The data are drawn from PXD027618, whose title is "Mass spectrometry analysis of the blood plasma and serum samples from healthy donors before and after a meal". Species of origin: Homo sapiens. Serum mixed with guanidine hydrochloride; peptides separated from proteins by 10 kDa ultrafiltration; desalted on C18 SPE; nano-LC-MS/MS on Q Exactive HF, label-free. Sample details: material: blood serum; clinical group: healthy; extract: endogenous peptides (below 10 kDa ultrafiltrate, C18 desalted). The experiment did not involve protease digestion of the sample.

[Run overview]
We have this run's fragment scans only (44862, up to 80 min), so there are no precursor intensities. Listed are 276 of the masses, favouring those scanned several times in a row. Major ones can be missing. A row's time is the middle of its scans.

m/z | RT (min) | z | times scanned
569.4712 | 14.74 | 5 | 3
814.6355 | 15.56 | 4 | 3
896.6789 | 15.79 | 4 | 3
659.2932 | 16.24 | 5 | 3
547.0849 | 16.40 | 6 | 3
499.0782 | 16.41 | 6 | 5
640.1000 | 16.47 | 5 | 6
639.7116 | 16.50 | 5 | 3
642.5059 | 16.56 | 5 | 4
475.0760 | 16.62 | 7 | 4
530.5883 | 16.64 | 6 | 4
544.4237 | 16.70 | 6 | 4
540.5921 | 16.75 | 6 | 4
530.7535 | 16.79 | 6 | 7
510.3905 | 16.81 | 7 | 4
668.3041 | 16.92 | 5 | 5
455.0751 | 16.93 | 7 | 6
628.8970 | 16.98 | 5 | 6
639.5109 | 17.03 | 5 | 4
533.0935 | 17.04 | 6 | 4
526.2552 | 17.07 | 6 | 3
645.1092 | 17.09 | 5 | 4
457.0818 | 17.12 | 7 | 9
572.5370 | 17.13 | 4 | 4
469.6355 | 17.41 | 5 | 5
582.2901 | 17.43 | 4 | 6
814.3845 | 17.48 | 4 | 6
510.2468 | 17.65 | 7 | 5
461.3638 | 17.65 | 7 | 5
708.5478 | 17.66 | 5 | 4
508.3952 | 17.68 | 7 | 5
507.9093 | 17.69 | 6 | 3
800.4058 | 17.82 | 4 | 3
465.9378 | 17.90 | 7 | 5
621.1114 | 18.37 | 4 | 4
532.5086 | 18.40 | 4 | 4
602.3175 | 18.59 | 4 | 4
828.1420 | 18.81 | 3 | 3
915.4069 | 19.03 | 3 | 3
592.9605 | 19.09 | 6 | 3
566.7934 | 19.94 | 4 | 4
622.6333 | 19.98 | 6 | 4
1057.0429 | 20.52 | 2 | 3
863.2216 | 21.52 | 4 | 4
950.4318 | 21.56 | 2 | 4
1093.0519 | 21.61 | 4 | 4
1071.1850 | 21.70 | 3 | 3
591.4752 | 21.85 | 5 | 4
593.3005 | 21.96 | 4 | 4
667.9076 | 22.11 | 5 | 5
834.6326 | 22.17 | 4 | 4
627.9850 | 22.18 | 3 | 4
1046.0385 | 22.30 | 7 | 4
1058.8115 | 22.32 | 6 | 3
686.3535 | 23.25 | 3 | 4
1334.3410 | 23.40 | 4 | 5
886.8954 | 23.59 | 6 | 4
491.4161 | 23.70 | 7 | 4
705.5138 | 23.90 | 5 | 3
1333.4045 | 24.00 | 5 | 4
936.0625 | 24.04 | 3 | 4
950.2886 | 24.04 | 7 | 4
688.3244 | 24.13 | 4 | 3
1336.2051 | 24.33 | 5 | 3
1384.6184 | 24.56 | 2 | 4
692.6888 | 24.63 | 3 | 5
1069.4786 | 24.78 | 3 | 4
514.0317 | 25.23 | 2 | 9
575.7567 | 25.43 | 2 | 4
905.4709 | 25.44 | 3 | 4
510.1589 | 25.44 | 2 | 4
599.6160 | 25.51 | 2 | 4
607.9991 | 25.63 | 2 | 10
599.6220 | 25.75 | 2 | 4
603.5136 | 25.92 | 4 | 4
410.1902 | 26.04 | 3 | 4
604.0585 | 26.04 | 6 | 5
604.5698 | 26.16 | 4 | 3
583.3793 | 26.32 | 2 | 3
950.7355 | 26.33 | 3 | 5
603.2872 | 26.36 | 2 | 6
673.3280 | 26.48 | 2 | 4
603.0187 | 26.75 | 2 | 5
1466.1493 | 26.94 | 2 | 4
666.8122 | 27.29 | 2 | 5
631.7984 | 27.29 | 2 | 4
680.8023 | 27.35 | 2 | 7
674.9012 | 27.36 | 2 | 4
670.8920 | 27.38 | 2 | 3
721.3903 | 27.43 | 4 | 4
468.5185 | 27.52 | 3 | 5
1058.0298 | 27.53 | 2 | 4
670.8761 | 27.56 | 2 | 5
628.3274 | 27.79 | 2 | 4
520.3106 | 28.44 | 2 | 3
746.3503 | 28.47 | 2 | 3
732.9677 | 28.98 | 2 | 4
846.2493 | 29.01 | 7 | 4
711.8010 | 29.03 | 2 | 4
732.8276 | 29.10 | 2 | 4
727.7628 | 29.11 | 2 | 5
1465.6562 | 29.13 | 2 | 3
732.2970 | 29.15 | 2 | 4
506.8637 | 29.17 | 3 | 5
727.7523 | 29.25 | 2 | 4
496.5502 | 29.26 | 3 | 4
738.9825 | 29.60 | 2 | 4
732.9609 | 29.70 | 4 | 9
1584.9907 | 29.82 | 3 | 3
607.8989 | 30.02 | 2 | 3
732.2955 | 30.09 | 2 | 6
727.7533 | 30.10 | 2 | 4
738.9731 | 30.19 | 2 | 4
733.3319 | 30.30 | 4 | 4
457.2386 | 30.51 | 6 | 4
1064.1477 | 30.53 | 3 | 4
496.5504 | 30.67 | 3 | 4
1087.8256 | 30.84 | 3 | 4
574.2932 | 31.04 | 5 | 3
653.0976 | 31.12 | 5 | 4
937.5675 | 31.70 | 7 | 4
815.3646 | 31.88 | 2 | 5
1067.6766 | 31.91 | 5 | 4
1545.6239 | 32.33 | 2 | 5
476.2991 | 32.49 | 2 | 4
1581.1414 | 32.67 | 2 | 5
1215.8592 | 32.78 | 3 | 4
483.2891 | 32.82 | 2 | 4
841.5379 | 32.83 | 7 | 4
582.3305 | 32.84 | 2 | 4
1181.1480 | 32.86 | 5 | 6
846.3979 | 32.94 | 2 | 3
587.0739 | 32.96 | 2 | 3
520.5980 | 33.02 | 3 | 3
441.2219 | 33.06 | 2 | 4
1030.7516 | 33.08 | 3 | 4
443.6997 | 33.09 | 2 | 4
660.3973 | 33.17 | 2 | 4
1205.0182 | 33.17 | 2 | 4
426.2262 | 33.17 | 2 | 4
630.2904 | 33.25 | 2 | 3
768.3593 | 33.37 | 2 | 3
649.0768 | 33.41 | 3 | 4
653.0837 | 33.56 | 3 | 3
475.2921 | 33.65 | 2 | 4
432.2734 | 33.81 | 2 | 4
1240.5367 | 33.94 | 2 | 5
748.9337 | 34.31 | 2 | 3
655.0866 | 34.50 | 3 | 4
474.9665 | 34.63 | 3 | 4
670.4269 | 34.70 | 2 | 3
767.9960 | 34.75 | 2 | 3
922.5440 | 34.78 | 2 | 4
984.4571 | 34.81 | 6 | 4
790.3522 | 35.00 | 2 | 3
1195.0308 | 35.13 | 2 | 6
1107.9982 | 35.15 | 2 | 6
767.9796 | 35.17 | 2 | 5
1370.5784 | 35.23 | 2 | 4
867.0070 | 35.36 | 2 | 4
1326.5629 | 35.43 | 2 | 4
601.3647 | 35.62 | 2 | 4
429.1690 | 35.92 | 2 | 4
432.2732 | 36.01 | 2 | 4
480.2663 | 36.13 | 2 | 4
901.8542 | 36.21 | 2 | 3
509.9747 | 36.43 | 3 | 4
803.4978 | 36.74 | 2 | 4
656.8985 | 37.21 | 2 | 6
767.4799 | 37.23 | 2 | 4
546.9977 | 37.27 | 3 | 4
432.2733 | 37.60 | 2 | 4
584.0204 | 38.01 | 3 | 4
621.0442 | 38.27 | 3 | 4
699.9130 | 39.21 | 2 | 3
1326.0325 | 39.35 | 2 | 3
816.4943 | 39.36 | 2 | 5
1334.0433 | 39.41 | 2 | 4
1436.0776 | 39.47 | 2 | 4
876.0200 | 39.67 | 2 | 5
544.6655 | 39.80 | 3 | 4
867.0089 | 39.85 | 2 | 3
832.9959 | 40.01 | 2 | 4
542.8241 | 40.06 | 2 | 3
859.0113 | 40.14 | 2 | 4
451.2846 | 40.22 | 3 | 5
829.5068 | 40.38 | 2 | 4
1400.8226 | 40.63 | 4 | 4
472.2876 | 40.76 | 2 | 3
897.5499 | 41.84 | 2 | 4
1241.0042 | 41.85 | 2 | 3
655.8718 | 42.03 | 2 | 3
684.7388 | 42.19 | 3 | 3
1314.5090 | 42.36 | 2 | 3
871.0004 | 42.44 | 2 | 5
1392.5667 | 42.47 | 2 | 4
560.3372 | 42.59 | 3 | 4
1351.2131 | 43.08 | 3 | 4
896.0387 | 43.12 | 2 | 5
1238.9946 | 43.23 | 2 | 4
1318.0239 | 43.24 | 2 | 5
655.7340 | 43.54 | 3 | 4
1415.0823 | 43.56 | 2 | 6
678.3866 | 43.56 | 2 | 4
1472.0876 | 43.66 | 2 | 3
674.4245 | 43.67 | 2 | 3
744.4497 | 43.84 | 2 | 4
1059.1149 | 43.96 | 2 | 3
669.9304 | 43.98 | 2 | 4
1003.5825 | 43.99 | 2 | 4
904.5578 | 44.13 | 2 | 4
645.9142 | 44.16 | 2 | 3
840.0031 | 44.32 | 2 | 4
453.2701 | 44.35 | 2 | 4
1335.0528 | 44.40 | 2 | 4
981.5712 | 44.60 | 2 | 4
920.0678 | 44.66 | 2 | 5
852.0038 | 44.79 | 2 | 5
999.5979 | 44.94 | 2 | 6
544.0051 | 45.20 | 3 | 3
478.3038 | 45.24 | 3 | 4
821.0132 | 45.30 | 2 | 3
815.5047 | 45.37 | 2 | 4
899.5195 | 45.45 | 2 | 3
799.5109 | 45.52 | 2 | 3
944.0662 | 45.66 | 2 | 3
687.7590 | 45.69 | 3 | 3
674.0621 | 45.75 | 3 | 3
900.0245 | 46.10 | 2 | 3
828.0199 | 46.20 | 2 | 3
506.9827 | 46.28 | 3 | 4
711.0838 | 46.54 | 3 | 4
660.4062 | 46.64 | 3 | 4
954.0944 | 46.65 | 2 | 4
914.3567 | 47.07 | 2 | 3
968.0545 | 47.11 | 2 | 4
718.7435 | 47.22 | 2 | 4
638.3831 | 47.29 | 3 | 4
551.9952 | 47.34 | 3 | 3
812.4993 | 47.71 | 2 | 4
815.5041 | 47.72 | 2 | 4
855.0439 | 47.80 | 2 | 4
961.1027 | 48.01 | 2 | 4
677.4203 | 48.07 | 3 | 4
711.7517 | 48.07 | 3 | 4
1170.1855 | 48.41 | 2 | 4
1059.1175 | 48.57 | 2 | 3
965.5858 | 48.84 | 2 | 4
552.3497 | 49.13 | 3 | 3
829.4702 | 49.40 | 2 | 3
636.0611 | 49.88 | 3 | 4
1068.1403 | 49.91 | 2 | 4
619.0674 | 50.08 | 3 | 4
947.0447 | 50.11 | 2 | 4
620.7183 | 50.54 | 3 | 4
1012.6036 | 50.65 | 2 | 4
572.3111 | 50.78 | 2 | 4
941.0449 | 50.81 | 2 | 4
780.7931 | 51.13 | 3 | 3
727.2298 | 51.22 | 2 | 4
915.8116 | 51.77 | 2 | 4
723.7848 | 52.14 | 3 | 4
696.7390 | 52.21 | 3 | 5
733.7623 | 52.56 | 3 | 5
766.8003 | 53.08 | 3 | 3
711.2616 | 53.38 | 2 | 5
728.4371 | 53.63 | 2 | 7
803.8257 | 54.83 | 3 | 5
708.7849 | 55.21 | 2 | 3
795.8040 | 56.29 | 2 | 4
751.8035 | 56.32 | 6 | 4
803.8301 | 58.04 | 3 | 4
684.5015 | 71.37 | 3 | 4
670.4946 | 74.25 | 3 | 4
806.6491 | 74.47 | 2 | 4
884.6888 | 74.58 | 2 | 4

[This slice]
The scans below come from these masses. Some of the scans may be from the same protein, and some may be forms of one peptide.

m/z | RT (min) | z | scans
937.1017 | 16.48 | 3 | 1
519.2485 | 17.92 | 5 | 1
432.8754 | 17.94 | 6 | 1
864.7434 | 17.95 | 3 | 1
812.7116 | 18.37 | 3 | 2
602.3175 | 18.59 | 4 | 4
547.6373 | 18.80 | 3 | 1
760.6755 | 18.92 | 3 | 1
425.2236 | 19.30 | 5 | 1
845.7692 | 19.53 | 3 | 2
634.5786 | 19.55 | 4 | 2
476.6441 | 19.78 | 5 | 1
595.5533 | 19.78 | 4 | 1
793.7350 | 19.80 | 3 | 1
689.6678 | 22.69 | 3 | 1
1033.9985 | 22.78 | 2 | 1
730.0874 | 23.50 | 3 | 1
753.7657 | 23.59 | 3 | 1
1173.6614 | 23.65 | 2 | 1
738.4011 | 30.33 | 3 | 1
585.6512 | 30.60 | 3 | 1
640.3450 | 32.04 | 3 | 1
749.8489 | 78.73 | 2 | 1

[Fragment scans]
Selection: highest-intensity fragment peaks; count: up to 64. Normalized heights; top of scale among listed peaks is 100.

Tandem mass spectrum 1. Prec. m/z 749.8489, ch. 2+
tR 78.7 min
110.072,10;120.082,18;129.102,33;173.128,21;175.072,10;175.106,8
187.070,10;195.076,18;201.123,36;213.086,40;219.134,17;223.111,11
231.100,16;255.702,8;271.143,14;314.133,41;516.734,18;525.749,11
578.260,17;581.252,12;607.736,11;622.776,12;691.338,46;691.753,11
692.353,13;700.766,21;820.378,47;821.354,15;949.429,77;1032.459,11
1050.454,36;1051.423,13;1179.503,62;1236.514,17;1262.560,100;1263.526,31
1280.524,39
Fragment ions:
219.13,y2
578.26,b4
691.34,b5
820.38,b6
949.43,b7
1050.45,b8
525.75,b8^2
1179.50,b9
201.12,y2-18
1032.46,b8-18
516.73,b8-18^2
581.25,b9-18^2
1262.56,b10-18
1263.53,b10-17
Assignment: ERYEIEETETVT
Certainty: 0.98
Source protein: Caldesmon (CALD1, Q05682)

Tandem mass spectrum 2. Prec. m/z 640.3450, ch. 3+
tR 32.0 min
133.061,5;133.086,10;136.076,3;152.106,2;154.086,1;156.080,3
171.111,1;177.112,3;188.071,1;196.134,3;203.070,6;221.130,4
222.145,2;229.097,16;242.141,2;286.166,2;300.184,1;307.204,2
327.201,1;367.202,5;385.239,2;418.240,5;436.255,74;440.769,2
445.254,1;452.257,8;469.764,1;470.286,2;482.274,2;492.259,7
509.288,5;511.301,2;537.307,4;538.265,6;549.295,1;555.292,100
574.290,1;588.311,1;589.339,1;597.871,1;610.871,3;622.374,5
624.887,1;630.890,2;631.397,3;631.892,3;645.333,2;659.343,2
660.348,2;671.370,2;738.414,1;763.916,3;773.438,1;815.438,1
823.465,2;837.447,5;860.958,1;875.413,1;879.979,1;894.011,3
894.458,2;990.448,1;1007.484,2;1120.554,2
Fragment ions:
133.06,y1
1007.48,y8
1120.55,y9
860.96,y15^2
327.20,b3
671.37,b7
763.92,b14^2
837.45,b15^2
990.45,y8-17
367.20,b4-17
171.11,a2
Assignment: TPKGSSLKIEERAEFLN
Certainty: 0.90
Source protein: Caldesmon (CALD1, Q05682)

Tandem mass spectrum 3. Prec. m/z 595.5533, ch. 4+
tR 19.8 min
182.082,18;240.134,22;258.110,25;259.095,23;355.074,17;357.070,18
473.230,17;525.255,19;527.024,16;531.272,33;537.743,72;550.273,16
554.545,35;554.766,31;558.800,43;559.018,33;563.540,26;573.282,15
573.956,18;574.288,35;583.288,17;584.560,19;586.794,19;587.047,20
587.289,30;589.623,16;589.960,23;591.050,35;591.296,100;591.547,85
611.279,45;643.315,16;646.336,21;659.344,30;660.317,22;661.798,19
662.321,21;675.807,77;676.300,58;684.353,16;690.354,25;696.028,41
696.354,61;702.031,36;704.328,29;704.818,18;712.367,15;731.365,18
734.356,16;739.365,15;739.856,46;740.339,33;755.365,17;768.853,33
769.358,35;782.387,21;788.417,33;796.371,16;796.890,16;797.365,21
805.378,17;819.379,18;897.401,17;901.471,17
Fragment ions:
788.42,y6
473.23,b8^2
537.74,b9^2
611.28,b10^2
675.81,b11^2
739.86,b12^2
531.27,b13^3
573.96,b14^3
659.34,b16^3
702.03,b17^3
258.11,y2-18
259.10,y2-17
643.32,y5-17
583.29,b5-17
591.05,p-18^4
591.30,p-17^4
574.29,b14^3 M+1
591.55,p-17^4 M+1
Assignment: RRGETESEEFEKLKQKQQE
Certainty: 0.99
Source protein: Caldesmon (CALD1, Q05682)

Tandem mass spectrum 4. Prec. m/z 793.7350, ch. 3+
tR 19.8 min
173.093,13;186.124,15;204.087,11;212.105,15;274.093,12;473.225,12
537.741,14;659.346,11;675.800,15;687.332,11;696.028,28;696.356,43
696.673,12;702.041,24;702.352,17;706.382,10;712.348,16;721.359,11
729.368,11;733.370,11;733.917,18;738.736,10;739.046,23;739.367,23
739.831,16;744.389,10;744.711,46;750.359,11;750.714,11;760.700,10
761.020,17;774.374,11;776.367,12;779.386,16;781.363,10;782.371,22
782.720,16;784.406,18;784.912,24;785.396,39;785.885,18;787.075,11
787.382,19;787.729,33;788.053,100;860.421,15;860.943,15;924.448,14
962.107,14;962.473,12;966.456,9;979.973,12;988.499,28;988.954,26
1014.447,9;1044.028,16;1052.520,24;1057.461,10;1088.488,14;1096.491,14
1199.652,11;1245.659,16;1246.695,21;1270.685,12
The same neutral mass as scan 3, at another charge and at about the same time. Shared peaks include that scan's b8^2, b9^2 and b11^2.
Fragment ions:
729.37,b6
473.23,b8^2
537.74,b9^2
675.80,b11^2
739.83,b12^2
860.42,b14^2
924.45,b15^2
988.50,b16^2
1052.52,b17^2
712.35,b6-17
1057.46,b9-17
787.38,b13-18^2
1044.03,b17-17^2
787.73,p-18^3
788.05,p-17^3
Assignment: RRGETESEEFEKLKQKQQE
Certainty: 0.90
Source protein: Caldesmon (CALD1, Q05682)

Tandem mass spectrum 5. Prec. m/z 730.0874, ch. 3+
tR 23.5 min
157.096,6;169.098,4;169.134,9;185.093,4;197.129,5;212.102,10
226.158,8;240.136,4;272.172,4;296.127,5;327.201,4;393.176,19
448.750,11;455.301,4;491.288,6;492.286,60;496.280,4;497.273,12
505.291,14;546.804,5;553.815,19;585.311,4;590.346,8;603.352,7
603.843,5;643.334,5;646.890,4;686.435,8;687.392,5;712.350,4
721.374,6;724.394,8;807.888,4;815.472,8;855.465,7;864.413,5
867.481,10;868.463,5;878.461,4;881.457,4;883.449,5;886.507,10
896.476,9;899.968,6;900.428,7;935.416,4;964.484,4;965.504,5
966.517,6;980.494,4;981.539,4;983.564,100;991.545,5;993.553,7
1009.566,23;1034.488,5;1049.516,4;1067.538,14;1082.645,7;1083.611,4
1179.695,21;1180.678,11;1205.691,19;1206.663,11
Fragment ions:
686.44,y6
815.47,y7
886.51,y8
983.56,y9
492.29,y9^2
1082.65,y10
1179.70,y11
590.35,y11^2
646.89,y12^2
867.48,y17^2
226.16,b2
327.20,b3
455.30,b4
896.48,b9
448.75,b9^2
1009.57,b10
505.29,b10^2
553.82,b11^2
1205.69,b12
603.35,b12^2
687.39,b14^2
878.46,b9-18
991.55,b10-18
496.28,b10-18^2
157.10,int(GV)
169.10,int(PA)
169.13,int(PV-28)
197.13,int(PV)
240.14,int(PAA)
Assignment: KPTKPAASDLPVPAEGVRNIK
Certainty: 0.99
Source protein: Caldesmon (CALD1, Q05682)

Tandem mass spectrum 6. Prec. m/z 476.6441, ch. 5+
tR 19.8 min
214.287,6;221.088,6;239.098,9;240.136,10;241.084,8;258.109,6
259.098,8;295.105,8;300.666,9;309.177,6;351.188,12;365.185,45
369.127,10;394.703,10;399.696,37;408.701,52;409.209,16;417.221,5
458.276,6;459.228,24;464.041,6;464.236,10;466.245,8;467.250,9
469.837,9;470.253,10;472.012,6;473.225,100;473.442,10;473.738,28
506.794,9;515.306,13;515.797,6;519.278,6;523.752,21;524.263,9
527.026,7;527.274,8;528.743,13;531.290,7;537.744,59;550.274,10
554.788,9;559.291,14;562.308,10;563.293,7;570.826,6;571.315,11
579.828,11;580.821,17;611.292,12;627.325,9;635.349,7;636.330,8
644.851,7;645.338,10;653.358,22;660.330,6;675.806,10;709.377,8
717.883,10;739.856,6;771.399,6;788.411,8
The same neutral mass as scan 3, at another charge and at about the same time. The peaks in common include scan 3's b8^2, b9^2 and b11^2.
Fragment ions:
660.33,y5
515.31,y8^2
579.83,y9^2
653.36,y10^2
717.88,y11^2
300.67,b5^2
365.19,b6^2
408.70,b7^2
473.23,b8^2
537.74,b9^2
675.81,b11^2
258.11,y2-18
771.40,y6-17
506.79,y8-17^2
570.83,y9-18^2
571.32,y9-17^2
644.85,y10-17^2
399.70,b7-18^2
528.74,b9-18^2
Assignment: RRGETESEEFEKLKQKQQE
Certainty: 0.99
Source protein: Caldesmon (CALD1, Q05682)

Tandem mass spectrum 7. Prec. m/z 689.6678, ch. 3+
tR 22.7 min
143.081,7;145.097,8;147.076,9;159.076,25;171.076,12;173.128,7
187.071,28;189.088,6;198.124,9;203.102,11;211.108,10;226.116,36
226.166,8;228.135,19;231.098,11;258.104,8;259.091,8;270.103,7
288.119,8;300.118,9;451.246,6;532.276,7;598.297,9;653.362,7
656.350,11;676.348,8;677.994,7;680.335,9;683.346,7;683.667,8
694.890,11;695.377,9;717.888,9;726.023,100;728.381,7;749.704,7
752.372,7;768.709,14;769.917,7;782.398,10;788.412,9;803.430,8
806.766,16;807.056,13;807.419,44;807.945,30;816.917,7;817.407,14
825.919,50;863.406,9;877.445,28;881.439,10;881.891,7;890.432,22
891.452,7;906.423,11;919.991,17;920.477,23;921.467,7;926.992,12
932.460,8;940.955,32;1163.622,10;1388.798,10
Fragment ions:
532.28,y4
788.41,y6
653.36,y10^2
717.89,y11^2
782.40,y12^2
825.92,y13^2
890.43,y14^2
940.96,y15^2
187.07,b2
288.12,b3
258.10,y2-18
259.09,y2-17
816.92,y13-18^2
817.41,y13-17^2
881.44,y14-18^2
932.46,y15-17^2
270.10,b3-18
159.08,a2
683.67,p-18^3
Assignment: GETESEEFEKLKQKQQE
Certainty: 0.99
Source protein: Caldesmon (CALD1, Q05682)

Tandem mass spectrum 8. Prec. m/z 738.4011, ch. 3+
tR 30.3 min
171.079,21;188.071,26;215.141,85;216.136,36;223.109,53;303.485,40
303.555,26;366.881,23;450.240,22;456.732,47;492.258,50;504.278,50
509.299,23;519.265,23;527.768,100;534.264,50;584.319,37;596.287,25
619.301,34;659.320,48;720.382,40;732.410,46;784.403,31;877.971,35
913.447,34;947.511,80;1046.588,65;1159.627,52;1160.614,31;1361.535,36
Fragment ions:
504.28,y4
619.30,y5
947.51,y8
1046.59,y9
877.97,y16^2
784.40,b8
456.73,b9^2
492.26,b10^2
527.77,b11^2
584.32,b12^2
732.41,p-18^3
216.14,int(KS)
Assignment: SSGVKSTHQAAIVSKIDSRLE
Certainty: 0.90
Source protein: Caldesmon (CALD1, Q05682)

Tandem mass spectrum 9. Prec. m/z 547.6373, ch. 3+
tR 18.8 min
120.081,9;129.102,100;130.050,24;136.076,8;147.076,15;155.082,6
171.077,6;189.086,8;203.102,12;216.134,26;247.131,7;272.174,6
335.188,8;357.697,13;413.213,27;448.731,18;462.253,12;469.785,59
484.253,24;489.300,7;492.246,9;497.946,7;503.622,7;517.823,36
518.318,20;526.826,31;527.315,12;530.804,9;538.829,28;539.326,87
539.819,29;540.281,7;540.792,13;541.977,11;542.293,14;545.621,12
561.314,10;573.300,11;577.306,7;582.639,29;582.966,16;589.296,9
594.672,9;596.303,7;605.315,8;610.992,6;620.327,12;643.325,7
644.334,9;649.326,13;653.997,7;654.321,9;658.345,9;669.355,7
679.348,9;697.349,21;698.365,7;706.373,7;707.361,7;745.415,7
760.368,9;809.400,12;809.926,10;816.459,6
Fragment ions:
247.13,y2
462.25,y4
561.31,y5
413.21,b8^2
448.73,b9^2
484.25,b10^2
540.79,b11^2
542.29,b6-18
679.35,b7-18
745.42,b15-18^2
216.13,a3
Assignment: SGVKSTHQAAIVSKID
Certainty: 0.90
Source protein: Caldesmon (CALD1, Q05682)

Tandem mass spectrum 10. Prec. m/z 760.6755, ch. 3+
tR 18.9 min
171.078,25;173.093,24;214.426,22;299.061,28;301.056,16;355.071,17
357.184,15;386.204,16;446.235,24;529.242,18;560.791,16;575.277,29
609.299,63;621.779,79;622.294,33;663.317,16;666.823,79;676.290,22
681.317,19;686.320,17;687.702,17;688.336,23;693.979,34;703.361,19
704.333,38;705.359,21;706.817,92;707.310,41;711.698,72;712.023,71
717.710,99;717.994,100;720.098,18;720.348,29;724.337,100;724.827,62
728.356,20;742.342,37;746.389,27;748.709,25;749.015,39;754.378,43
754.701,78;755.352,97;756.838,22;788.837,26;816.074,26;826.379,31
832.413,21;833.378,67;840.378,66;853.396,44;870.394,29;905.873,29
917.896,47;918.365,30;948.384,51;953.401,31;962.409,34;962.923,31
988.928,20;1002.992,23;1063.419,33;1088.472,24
Fragment ions:
446.24,y4
575.28,y5
704.33,y6
833.38,y7
948.38,y8
1063.42,y9
788.84,y13^2
905.87,y15^2
962.41,y16^2
693.98,y17^3
357.18,b3
609.30,b10^2
666.82,b11^2
724.34,b12^2
917.90,b15^2
953.40,b16^2
988.93,b17^2
686.32,y6-18
173.09,a2
Assignment: AERIAYQRNDDDEEEAARE
Certainty: 0.99
Source protein: Caldesmon (CALD1, Q05682)

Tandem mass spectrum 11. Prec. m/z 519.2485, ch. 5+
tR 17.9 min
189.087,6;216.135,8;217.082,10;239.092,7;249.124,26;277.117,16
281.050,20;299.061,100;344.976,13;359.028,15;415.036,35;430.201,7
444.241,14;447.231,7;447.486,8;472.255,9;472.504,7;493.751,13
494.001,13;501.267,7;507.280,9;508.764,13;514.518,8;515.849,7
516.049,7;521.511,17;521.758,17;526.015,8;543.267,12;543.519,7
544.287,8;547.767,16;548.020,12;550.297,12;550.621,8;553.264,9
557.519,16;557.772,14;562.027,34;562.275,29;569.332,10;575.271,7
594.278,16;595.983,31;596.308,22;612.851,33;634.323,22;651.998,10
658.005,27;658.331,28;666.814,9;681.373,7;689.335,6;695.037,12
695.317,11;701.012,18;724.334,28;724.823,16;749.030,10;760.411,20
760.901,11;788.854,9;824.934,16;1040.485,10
Fragment ions:
444.24,y7^2
508.76,y8^2
666.81,b11^2
724.33,b12^2
788.85,b13^2
543.27,b9-17^2
515.85,p-17^5
516.05,p-17^5 M+1
Assignment: AERIAYQRNDDDEEEAARERR
Certainty: 0.60
Source protein: Caldesmon (CALD1, Q05682), if the peptide is right

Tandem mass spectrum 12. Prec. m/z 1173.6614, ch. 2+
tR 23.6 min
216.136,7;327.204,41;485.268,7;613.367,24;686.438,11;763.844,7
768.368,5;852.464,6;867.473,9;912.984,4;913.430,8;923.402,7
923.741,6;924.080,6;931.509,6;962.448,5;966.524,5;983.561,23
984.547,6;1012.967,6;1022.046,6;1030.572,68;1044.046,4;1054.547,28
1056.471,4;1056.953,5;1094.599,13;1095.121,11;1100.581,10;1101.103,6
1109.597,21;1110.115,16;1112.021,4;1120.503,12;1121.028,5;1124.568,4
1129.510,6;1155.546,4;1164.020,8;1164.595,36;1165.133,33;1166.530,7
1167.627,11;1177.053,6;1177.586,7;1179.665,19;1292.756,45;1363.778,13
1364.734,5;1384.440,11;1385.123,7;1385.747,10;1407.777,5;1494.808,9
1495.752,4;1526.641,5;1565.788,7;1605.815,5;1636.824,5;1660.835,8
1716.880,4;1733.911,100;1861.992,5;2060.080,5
Compared with scan 5, this peptide measures about 158.07 Da heavier. The peaks in common include that scan's y6, y9 and y17^2. Shifted by that mass: scan 5's b3 to 485.27 (b5 here), b4 to 613.37 (b6 here), b9 to 1054.55 (b11 here), b10 to 1167.63 (b12 here), b12 to 1363.78 (b14 here).
Fragment ions:
686.44,y6
983.56,y9
1179.67,y11
1292.76,y12
1407.78,y13
1494.81,y14
1733.91,y17
867.47,y17^2
931.51,y18^2
1030.57,y20^2
1094.60,y21^2
485.27,b5
613.37,b6
1054.55,b11
1167.63,b12
1363.78,b14
1044.05,b21^2
1100.58,b22^2
966.52,y9-17
1716.88,y17-17
1022.05,y20-17^2
1165.13,p-17^2
Assignment: SAKPTKPAASDLPVPAEGVRNIK
Certainty: 0.90
Source protein: Caldesmon (CALD1, Q05682)

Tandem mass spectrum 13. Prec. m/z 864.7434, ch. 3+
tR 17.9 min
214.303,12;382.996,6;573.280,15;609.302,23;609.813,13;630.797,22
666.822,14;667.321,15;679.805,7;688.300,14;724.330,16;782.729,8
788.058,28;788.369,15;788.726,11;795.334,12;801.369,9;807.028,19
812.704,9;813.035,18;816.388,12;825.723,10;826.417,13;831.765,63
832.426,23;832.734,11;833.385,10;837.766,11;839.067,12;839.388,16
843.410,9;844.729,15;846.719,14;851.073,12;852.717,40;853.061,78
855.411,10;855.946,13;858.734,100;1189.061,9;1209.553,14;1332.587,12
Against scan 10, this peptide measures about 312.20 Da heavier. Shared peaks include scan 10's b10^2, b11^2 and b12^2.
Fragment ions:
573.28,y9^2
630.80,y10^2
688.30,y11^2
832.43,b7
609.30,b10^2
666.82,b11^2
724.33,b12^2
1209.55,b20^2
679.81,y11-17^2
858.73,p-18^3
667.32,b11^2 M+1
Assignment: AERIAYQRNDDDEEEAARERR
Certainty: 0.90
Source protein: Caldesmon (CALD1, Q05682)

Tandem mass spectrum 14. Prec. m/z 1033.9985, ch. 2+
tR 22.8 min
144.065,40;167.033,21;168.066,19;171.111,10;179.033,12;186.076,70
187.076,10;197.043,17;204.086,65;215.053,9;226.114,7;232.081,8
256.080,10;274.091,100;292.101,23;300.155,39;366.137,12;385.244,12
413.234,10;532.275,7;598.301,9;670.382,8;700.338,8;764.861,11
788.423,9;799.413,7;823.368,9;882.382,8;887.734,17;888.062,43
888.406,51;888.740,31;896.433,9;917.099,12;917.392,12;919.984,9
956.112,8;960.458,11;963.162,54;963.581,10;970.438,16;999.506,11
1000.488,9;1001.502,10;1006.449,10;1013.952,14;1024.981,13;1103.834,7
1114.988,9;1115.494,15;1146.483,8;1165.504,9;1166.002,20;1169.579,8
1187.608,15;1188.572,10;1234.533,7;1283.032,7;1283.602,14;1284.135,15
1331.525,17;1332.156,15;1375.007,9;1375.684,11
Fragment ions:
532.28,y4
788.42,y6
896.43,b15^2
960.46,b16^2
1024.98,p-18^2
Assignment: GETESEEFEKLKQKQQE
Certainty: 0.90
Source protein: Caldesmon (CALD1, Q05682)

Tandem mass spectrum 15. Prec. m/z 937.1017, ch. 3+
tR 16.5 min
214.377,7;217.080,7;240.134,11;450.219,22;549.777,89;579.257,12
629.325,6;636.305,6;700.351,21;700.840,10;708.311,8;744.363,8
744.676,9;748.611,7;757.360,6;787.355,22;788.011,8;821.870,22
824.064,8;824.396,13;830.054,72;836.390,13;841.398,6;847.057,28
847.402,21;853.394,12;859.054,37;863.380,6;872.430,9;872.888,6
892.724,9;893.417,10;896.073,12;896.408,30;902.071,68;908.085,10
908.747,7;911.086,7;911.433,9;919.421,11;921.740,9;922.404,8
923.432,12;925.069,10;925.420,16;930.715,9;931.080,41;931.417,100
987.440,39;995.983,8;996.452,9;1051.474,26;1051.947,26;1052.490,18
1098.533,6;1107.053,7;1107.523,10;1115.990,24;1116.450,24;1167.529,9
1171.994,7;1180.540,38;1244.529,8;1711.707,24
Fragment ions:
450.22,y4
579.26,y5
708.31,y6
836.39,y7
1167.53,y10
1098.53,b9
549.78,b9^2
700.35,b12^2
757.36,b13^2
821.87,b14^2
987.44,b17^2
1180.54,b20^2
217.08,y2-18
1107.52,b19-17^2
931.42,p-17^3
Assignment: LPSRRMQNDTAENETTEKEEKSES
Certainty: 0.90
Source protein: Caldesmon (CALD1, Q05682)

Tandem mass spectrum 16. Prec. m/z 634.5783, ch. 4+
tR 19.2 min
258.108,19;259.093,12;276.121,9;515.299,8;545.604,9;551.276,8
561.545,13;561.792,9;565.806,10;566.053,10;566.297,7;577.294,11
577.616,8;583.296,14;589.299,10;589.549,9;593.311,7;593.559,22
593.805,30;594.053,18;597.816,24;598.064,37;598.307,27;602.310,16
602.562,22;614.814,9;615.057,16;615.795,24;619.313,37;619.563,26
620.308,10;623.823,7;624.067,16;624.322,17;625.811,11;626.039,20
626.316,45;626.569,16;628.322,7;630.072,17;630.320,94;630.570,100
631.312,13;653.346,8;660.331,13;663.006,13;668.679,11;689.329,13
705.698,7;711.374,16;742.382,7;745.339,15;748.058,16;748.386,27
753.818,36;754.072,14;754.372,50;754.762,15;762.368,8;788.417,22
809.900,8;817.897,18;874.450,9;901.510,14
Relative to scan 6, this peptide measures about 156.10 Da heavier. Shared peaks include scan 6's y5 and y8^2. Shifted by that mass, divided by the ion's charge: scan 6's b8^2 to 551.28 (b9^2 here), b9^2 to 615.80 (b10^2 here).
Fragment ions:
276.12,y2
660.33,y5
788.42,y6
901.51,y7
515.30,y8^2
551.28,b9^2
615.80,b10^2
689.33,b11^2
817.90,b13^2
545.60,b13^3
874.45,b14^2
583.30,b14^3
668.68,b16^3
711.37,b17^3
754.07,b18^3
258.11,y2-18
259.09,y2-17
745.34,b12-17^2
630.07,p-18^4
630.32,p-17^4
630.57,p-17^4 M+1
Assignment: RRRGETESEEFEKLKQKQQE
Certainty: 0.99
Source protein: Caldesmon (CALD1, Q05682)

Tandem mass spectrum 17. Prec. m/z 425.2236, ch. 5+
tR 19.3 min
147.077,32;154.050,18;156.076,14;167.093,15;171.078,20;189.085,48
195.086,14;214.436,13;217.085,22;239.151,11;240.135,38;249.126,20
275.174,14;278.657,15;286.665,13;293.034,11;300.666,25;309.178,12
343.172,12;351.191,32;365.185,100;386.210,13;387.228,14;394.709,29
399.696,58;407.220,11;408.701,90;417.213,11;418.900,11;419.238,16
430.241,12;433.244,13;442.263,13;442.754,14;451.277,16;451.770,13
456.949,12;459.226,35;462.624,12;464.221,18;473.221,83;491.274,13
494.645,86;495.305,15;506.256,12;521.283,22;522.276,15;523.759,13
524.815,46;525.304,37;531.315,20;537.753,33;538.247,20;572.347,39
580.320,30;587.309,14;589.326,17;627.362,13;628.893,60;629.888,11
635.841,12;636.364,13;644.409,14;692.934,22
Against scan 3, this peptide measures about 257.10 Da lighter. Shared peaks include that scan's b8^2 and b9^2. Shifted by that mass: that scan's y6 to 531.32 (y4 here).
Fragment ions:
147.08,y1
275.17,y2
531.32,y4
644.41,y5
451.28,y7^2
524.82,y8^2
589.33,y9^2
167.09,b4^3
300.67,b5^2
365.19,b6^2
408.70,b7^2
473.22,b8^2
537.75,b9^2
386.21,y3-17
442.26,y7-18^2
580.32,y9-18^2
399.70,b7-18^2
464.22,b8-18^2
343.17,int(RGE)
Assignment: RRGETESEEFEKLKQKQ
Certainty: 0.99
Source protein: Caldesmon (CALD1, Q05682)

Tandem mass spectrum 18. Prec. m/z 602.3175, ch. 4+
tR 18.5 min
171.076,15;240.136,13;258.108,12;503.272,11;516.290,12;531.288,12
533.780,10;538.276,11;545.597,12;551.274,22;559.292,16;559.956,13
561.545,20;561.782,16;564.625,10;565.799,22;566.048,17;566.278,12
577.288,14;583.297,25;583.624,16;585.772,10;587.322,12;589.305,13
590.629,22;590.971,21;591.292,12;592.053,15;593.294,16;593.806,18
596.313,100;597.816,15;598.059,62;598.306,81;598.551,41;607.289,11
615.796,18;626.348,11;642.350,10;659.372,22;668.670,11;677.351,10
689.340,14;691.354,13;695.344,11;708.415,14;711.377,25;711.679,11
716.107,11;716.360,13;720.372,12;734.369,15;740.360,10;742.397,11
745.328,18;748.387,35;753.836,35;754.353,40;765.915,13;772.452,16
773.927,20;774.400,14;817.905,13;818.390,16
Against scan 16, the neutral mass is about 129.04 Da lighter. The peaks in common include scan 16's b9^2, b10^2, b11^2, b13^2, b13^3, b14^3, b16^3 and b17^3. Moved by the same mass: that scan's y5 to 531.29 (y4 here), y6 to 659.37 (y5 here).
Fragment ions:
531.29,y4
659.37,y5
551.27,b9^2
615.80,b10^2
689.34,b11^2
753.84,b12^2
817.91,b13^2
545.60,b13^3
583.30,b14^3
668.67,b16^3
711.38,b17^3
258.11,y2-17
642.35,y5-17
607.29,b10-17^2
745.33,b12-17^2
597.82,p-18^4
598.06,p-17^4
598.31,p-17^4 M+1
598.55,p-17^4 M+2
Assignment: RRRGETESEEFEKLKQKQQ
Certainty: 0.99
Source protein: Caldesmon (CALD1, Q05682)

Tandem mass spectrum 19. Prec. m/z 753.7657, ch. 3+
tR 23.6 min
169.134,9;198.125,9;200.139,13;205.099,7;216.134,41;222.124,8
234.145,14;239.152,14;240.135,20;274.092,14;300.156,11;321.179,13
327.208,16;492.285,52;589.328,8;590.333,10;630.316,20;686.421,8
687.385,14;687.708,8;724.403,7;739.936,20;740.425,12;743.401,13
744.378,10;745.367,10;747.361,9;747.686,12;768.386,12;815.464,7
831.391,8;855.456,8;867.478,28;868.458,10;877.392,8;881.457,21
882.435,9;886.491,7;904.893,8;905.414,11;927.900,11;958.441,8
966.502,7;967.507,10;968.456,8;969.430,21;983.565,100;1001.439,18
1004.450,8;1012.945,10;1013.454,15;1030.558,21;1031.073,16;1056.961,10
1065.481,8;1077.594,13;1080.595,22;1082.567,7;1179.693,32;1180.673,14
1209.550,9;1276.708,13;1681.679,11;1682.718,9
Compared with scan 5, the neutral mass is about 71.03 Da heavier. The peaks in common include that scan's y6, y7, y8, y9, y9^2, y11, y11^2 and y17^2. Moved by the same mass, divided by the ion's charge: that scan's b9 to 967.51 (b10 here), b10 to 1080.60 (b11 here), b11^2 to 589.33 (b12^2 here), b12 to 1276.71 (b13 here).
Fragment ions:
686.42,y6
815.46,y7
886.49,y8
983.57,y9
492.29,y9^2
1179.69,y11
590.33,y11^2
867.48,y17^2
1030.56,y20^2
200.14,b2
967.51,b10
1080.60,b11
589.33,b12^2
1276.71,b13
687.39,b14^2
Assignment: AKPTKPAASDLPVPAEGVRNIK
Certainty: 0.90
Source protein: Caldesmon (CALD1, Q05682)

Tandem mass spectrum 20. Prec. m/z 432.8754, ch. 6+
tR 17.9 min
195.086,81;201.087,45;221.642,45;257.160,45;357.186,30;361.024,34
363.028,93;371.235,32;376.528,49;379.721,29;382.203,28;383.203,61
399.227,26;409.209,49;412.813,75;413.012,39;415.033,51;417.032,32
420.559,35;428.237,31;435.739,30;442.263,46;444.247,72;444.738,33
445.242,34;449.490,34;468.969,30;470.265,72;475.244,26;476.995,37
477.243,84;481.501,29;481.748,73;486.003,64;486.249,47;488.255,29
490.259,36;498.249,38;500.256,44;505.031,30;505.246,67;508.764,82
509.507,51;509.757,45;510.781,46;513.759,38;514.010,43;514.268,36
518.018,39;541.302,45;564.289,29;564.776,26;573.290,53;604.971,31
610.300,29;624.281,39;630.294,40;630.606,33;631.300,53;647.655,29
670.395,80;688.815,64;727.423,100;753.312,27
Fragment ions:
379.72,y6^2
444.25,y7^2
508.76,y8^2
573.29,y9^2
630.29,y15^3
201.09,b2
357.19,b3
470.27,b4
541.30,b5
435.74,y7-17^2
500.26,y8-17^2
564.29,y9-18^2
564.78,y9-17^2
486.25,b8-17^2
Assignment: AERIAYQRNDDDEEEAARERR
Certainty: 0.90
Source protein: Caldesmon (CALD1, Q05682)

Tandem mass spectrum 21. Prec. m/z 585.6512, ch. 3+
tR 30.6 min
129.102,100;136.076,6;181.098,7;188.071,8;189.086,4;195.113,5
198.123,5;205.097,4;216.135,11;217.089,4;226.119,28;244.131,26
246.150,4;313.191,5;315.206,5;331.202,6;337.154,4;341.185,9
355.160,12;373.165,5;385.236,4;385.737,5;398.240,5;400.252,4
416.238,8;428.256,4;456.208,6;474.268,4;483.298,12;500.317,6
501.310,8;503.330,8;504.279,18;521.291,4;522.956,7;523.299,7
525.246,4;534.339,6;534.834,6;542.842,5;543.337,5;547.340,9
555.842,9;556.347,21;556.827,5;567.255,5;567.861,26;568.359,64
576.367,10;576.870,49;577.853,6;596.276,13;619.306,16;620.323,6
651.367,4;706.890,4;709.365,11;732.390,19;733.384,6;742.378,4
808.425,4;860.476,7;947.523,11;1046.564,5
Compared with scan 8, the neutral mass is about 458.25 Da lighter. The peaks in common include that scan's y4, y5, y8 and y9.
Fragment ions:
504.28,y4
619.31,y5
732.39,y6
860.48,y7
947.52,y8
474.27,y8^2
1046.56,y9
651.37,y12^2
522.96,y14^3
189.09,b2
525.25,b5
596.28,b6
709.37,b7
808.43,b8
244.13,y4-17^2
706.89,y13-17^2
315.21,int(VSK)
Assignment: STHQAAIVSKIDSRLE
Certainty: 0.99
Source protein: Caldesmon (CALD1, Q05682)

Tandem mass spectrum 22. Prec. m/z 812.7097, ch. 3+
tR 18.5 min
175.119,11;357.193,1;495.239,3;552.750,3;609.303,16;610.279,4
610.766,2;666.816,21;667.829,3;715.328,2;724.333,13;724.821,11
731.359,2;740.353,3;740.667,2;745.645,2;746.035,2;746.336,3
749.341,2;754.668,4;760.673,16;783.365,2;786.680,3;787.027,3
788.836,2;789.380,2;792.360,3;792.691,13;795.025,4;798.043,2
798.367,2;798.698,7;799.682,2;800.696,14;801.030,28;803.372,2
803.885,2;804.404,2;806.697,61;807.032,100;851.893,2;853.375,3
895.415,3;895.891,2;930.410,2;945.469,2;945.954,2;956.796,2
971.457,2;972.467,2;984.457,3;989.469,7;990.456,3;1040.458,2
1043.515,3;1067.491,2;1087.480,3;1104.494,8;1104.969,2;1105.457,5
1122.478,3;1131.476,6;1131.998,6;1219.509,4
Compared with scan 13, the neutral mass is about 156.10 Da lighter. Recurring here: that scan's b10^2, b11^2 and b12^2. Moved by the same mass, divided by the ion's charge: scan 13's y9^2 to 495.24 (y8^2 here), y10^2 to 552.75 (y9^2 here).
Fragment ions:
175.12,y1
989.47,y8
495.24,y8^2
1104.49,y9
552.75,y9^2
1219.51,y10
1040.46,y17^2
357.19,b3
609.30,b10^2
666.82,b11^2
724.33,b12^2
853.38,b14^2
971.46,y8-18
1087.48,y9-17
715.33,b12-18^2
1122.48,b19-18^2
806.70,p-18^3
807.03,p-17^3
972.47,y8-18 M+1
Assignment: AERIAYQRNDDDEEEAARER
Certainty: 0.90
Source protein: Caldesmon (CALD1, Q05682)

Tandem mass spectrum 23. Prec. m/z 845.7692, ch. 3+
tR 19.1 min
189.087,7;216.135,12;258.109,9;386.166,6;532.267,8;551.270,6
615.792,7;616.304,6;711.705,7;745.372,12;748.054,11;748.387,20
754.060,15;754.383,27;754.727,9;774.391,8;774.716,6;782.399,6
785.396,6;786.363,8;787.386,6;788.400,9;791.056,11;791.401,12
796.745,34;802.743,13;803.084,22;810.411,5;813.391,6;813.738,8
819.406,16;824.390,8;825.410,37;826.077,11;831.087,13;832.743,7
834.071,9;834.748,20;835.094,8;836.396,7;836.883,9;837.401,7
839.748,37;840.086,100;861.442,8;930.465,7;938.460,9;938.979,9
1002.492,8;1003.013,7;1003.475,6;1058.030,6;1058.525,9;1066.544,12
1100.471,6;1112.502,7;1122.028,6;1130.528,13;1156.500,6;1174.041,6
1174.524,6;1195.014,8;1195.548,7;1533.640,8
Compared with scan 4, the neutral mass is about 156.10 Da heavier. Shifted by that mass, divided by the ion's charge: that scan's b8^2 to 551.27 (b9^2 here), b9^2 to 615.79 (b10^2 here), b15^2 to 1002.49 (b16^2 here), b16^2 to 1066.54 (b17^2 here).
Fragment ions:
532.27,y4
782.40,y12^2
551.27,b9^2
615.79,b10^2
1002.49,b16^2
1066.54,b17^2
258.11,y2-18
386.17,y3-18
1058.03,b17-17^2
839.75,p-18^3
840.09,p-17^3
1058.53,b17-17^2 M+1
Assignment: RRRGETESEEFEKLKQKQQE
Certainty: 0.90
Source protein: Caldesmon (CALD1, Q05682)

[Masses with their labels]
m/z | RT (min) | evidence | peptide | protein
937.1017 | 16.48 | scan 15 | LPSRRMQNDTAENETTEKEEKSES | CALD1
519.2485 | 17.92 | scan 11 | AERIAYQRNDDDEEEAARERR (uncertain) | CALD1, if the peptide is right
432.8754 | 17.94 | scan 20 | AERIAYQRNDDDEEEAARERR | CALD1
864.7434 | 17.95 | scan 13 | AERIAYQRNDDDEEEAARERR | CALD1
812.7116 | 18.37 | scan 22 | AERIAYQRNDDDEEEAARER | CALD1
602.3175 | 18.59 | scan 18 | RRRGETESEEFEKLKQKQQ | CALD1
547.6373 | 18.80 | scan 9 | SGVKSTHQAAIVSKID | CALD1
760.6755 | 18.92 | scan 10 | AERIAYQRNDDDEEEAARE | CALD1
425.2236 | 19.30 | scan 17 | RRGETESEEFEKLKQKQ | CALD1
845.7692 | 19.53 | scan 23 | RRRGETESEEFEKLKQKQQE | CALD1
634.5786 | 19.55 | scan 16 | RRRGETESEEFEKLKQKQQE | CALD1
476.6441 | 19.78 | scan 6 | RRGETESEEFEKLKQKQQE | CALD1
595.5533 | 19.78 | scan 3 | RRGETESEEFEKLKQKQQE | CALD1
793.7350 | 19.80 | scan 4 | RRGETESEEFEKLKQKQQE | CALD1
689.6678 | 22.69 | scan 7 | GETESEEFEKLKQKQQE | CALD1
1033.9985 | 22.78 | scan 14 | GETESEEFEKLKQKQQE | CALD1
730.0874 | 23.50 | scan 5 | KPTKPAASDLPVPAEGVRNIK | CALD1
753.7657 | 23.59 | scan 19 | AKPTKPAASDLPVPAEGVRNIK | CALD1
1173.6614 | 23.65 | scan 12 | SAKPTKPAASDLPVPAEGVRNIK | CALD1
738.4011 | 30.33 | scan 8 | SSGVKSTHQAAIVSKIDSRLE | CALD1
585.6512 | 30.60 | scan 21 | STHQAAIVSKIDSRLE | CALD1
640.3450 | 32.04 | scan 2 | TPKGSSLKIEERAEFLN | CALD1
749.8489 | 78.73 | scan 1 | ERYEIEETETVT | CALD1

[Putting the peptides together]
- Scans 1, 2, 3, 4, 5, 6, 7, 8, 9, 10, 12, 13, 14, 15, 16, 17, 18, 19, 20, 21, 22 and 23: 17 peptides of Caldesmon (CALD1, Q05682). These scans cover residues 22-42, 132-155, 158-169, 541-560, 638-654, 660-680 and 691-713 of its 793 residues. Scan 11 may belong here too.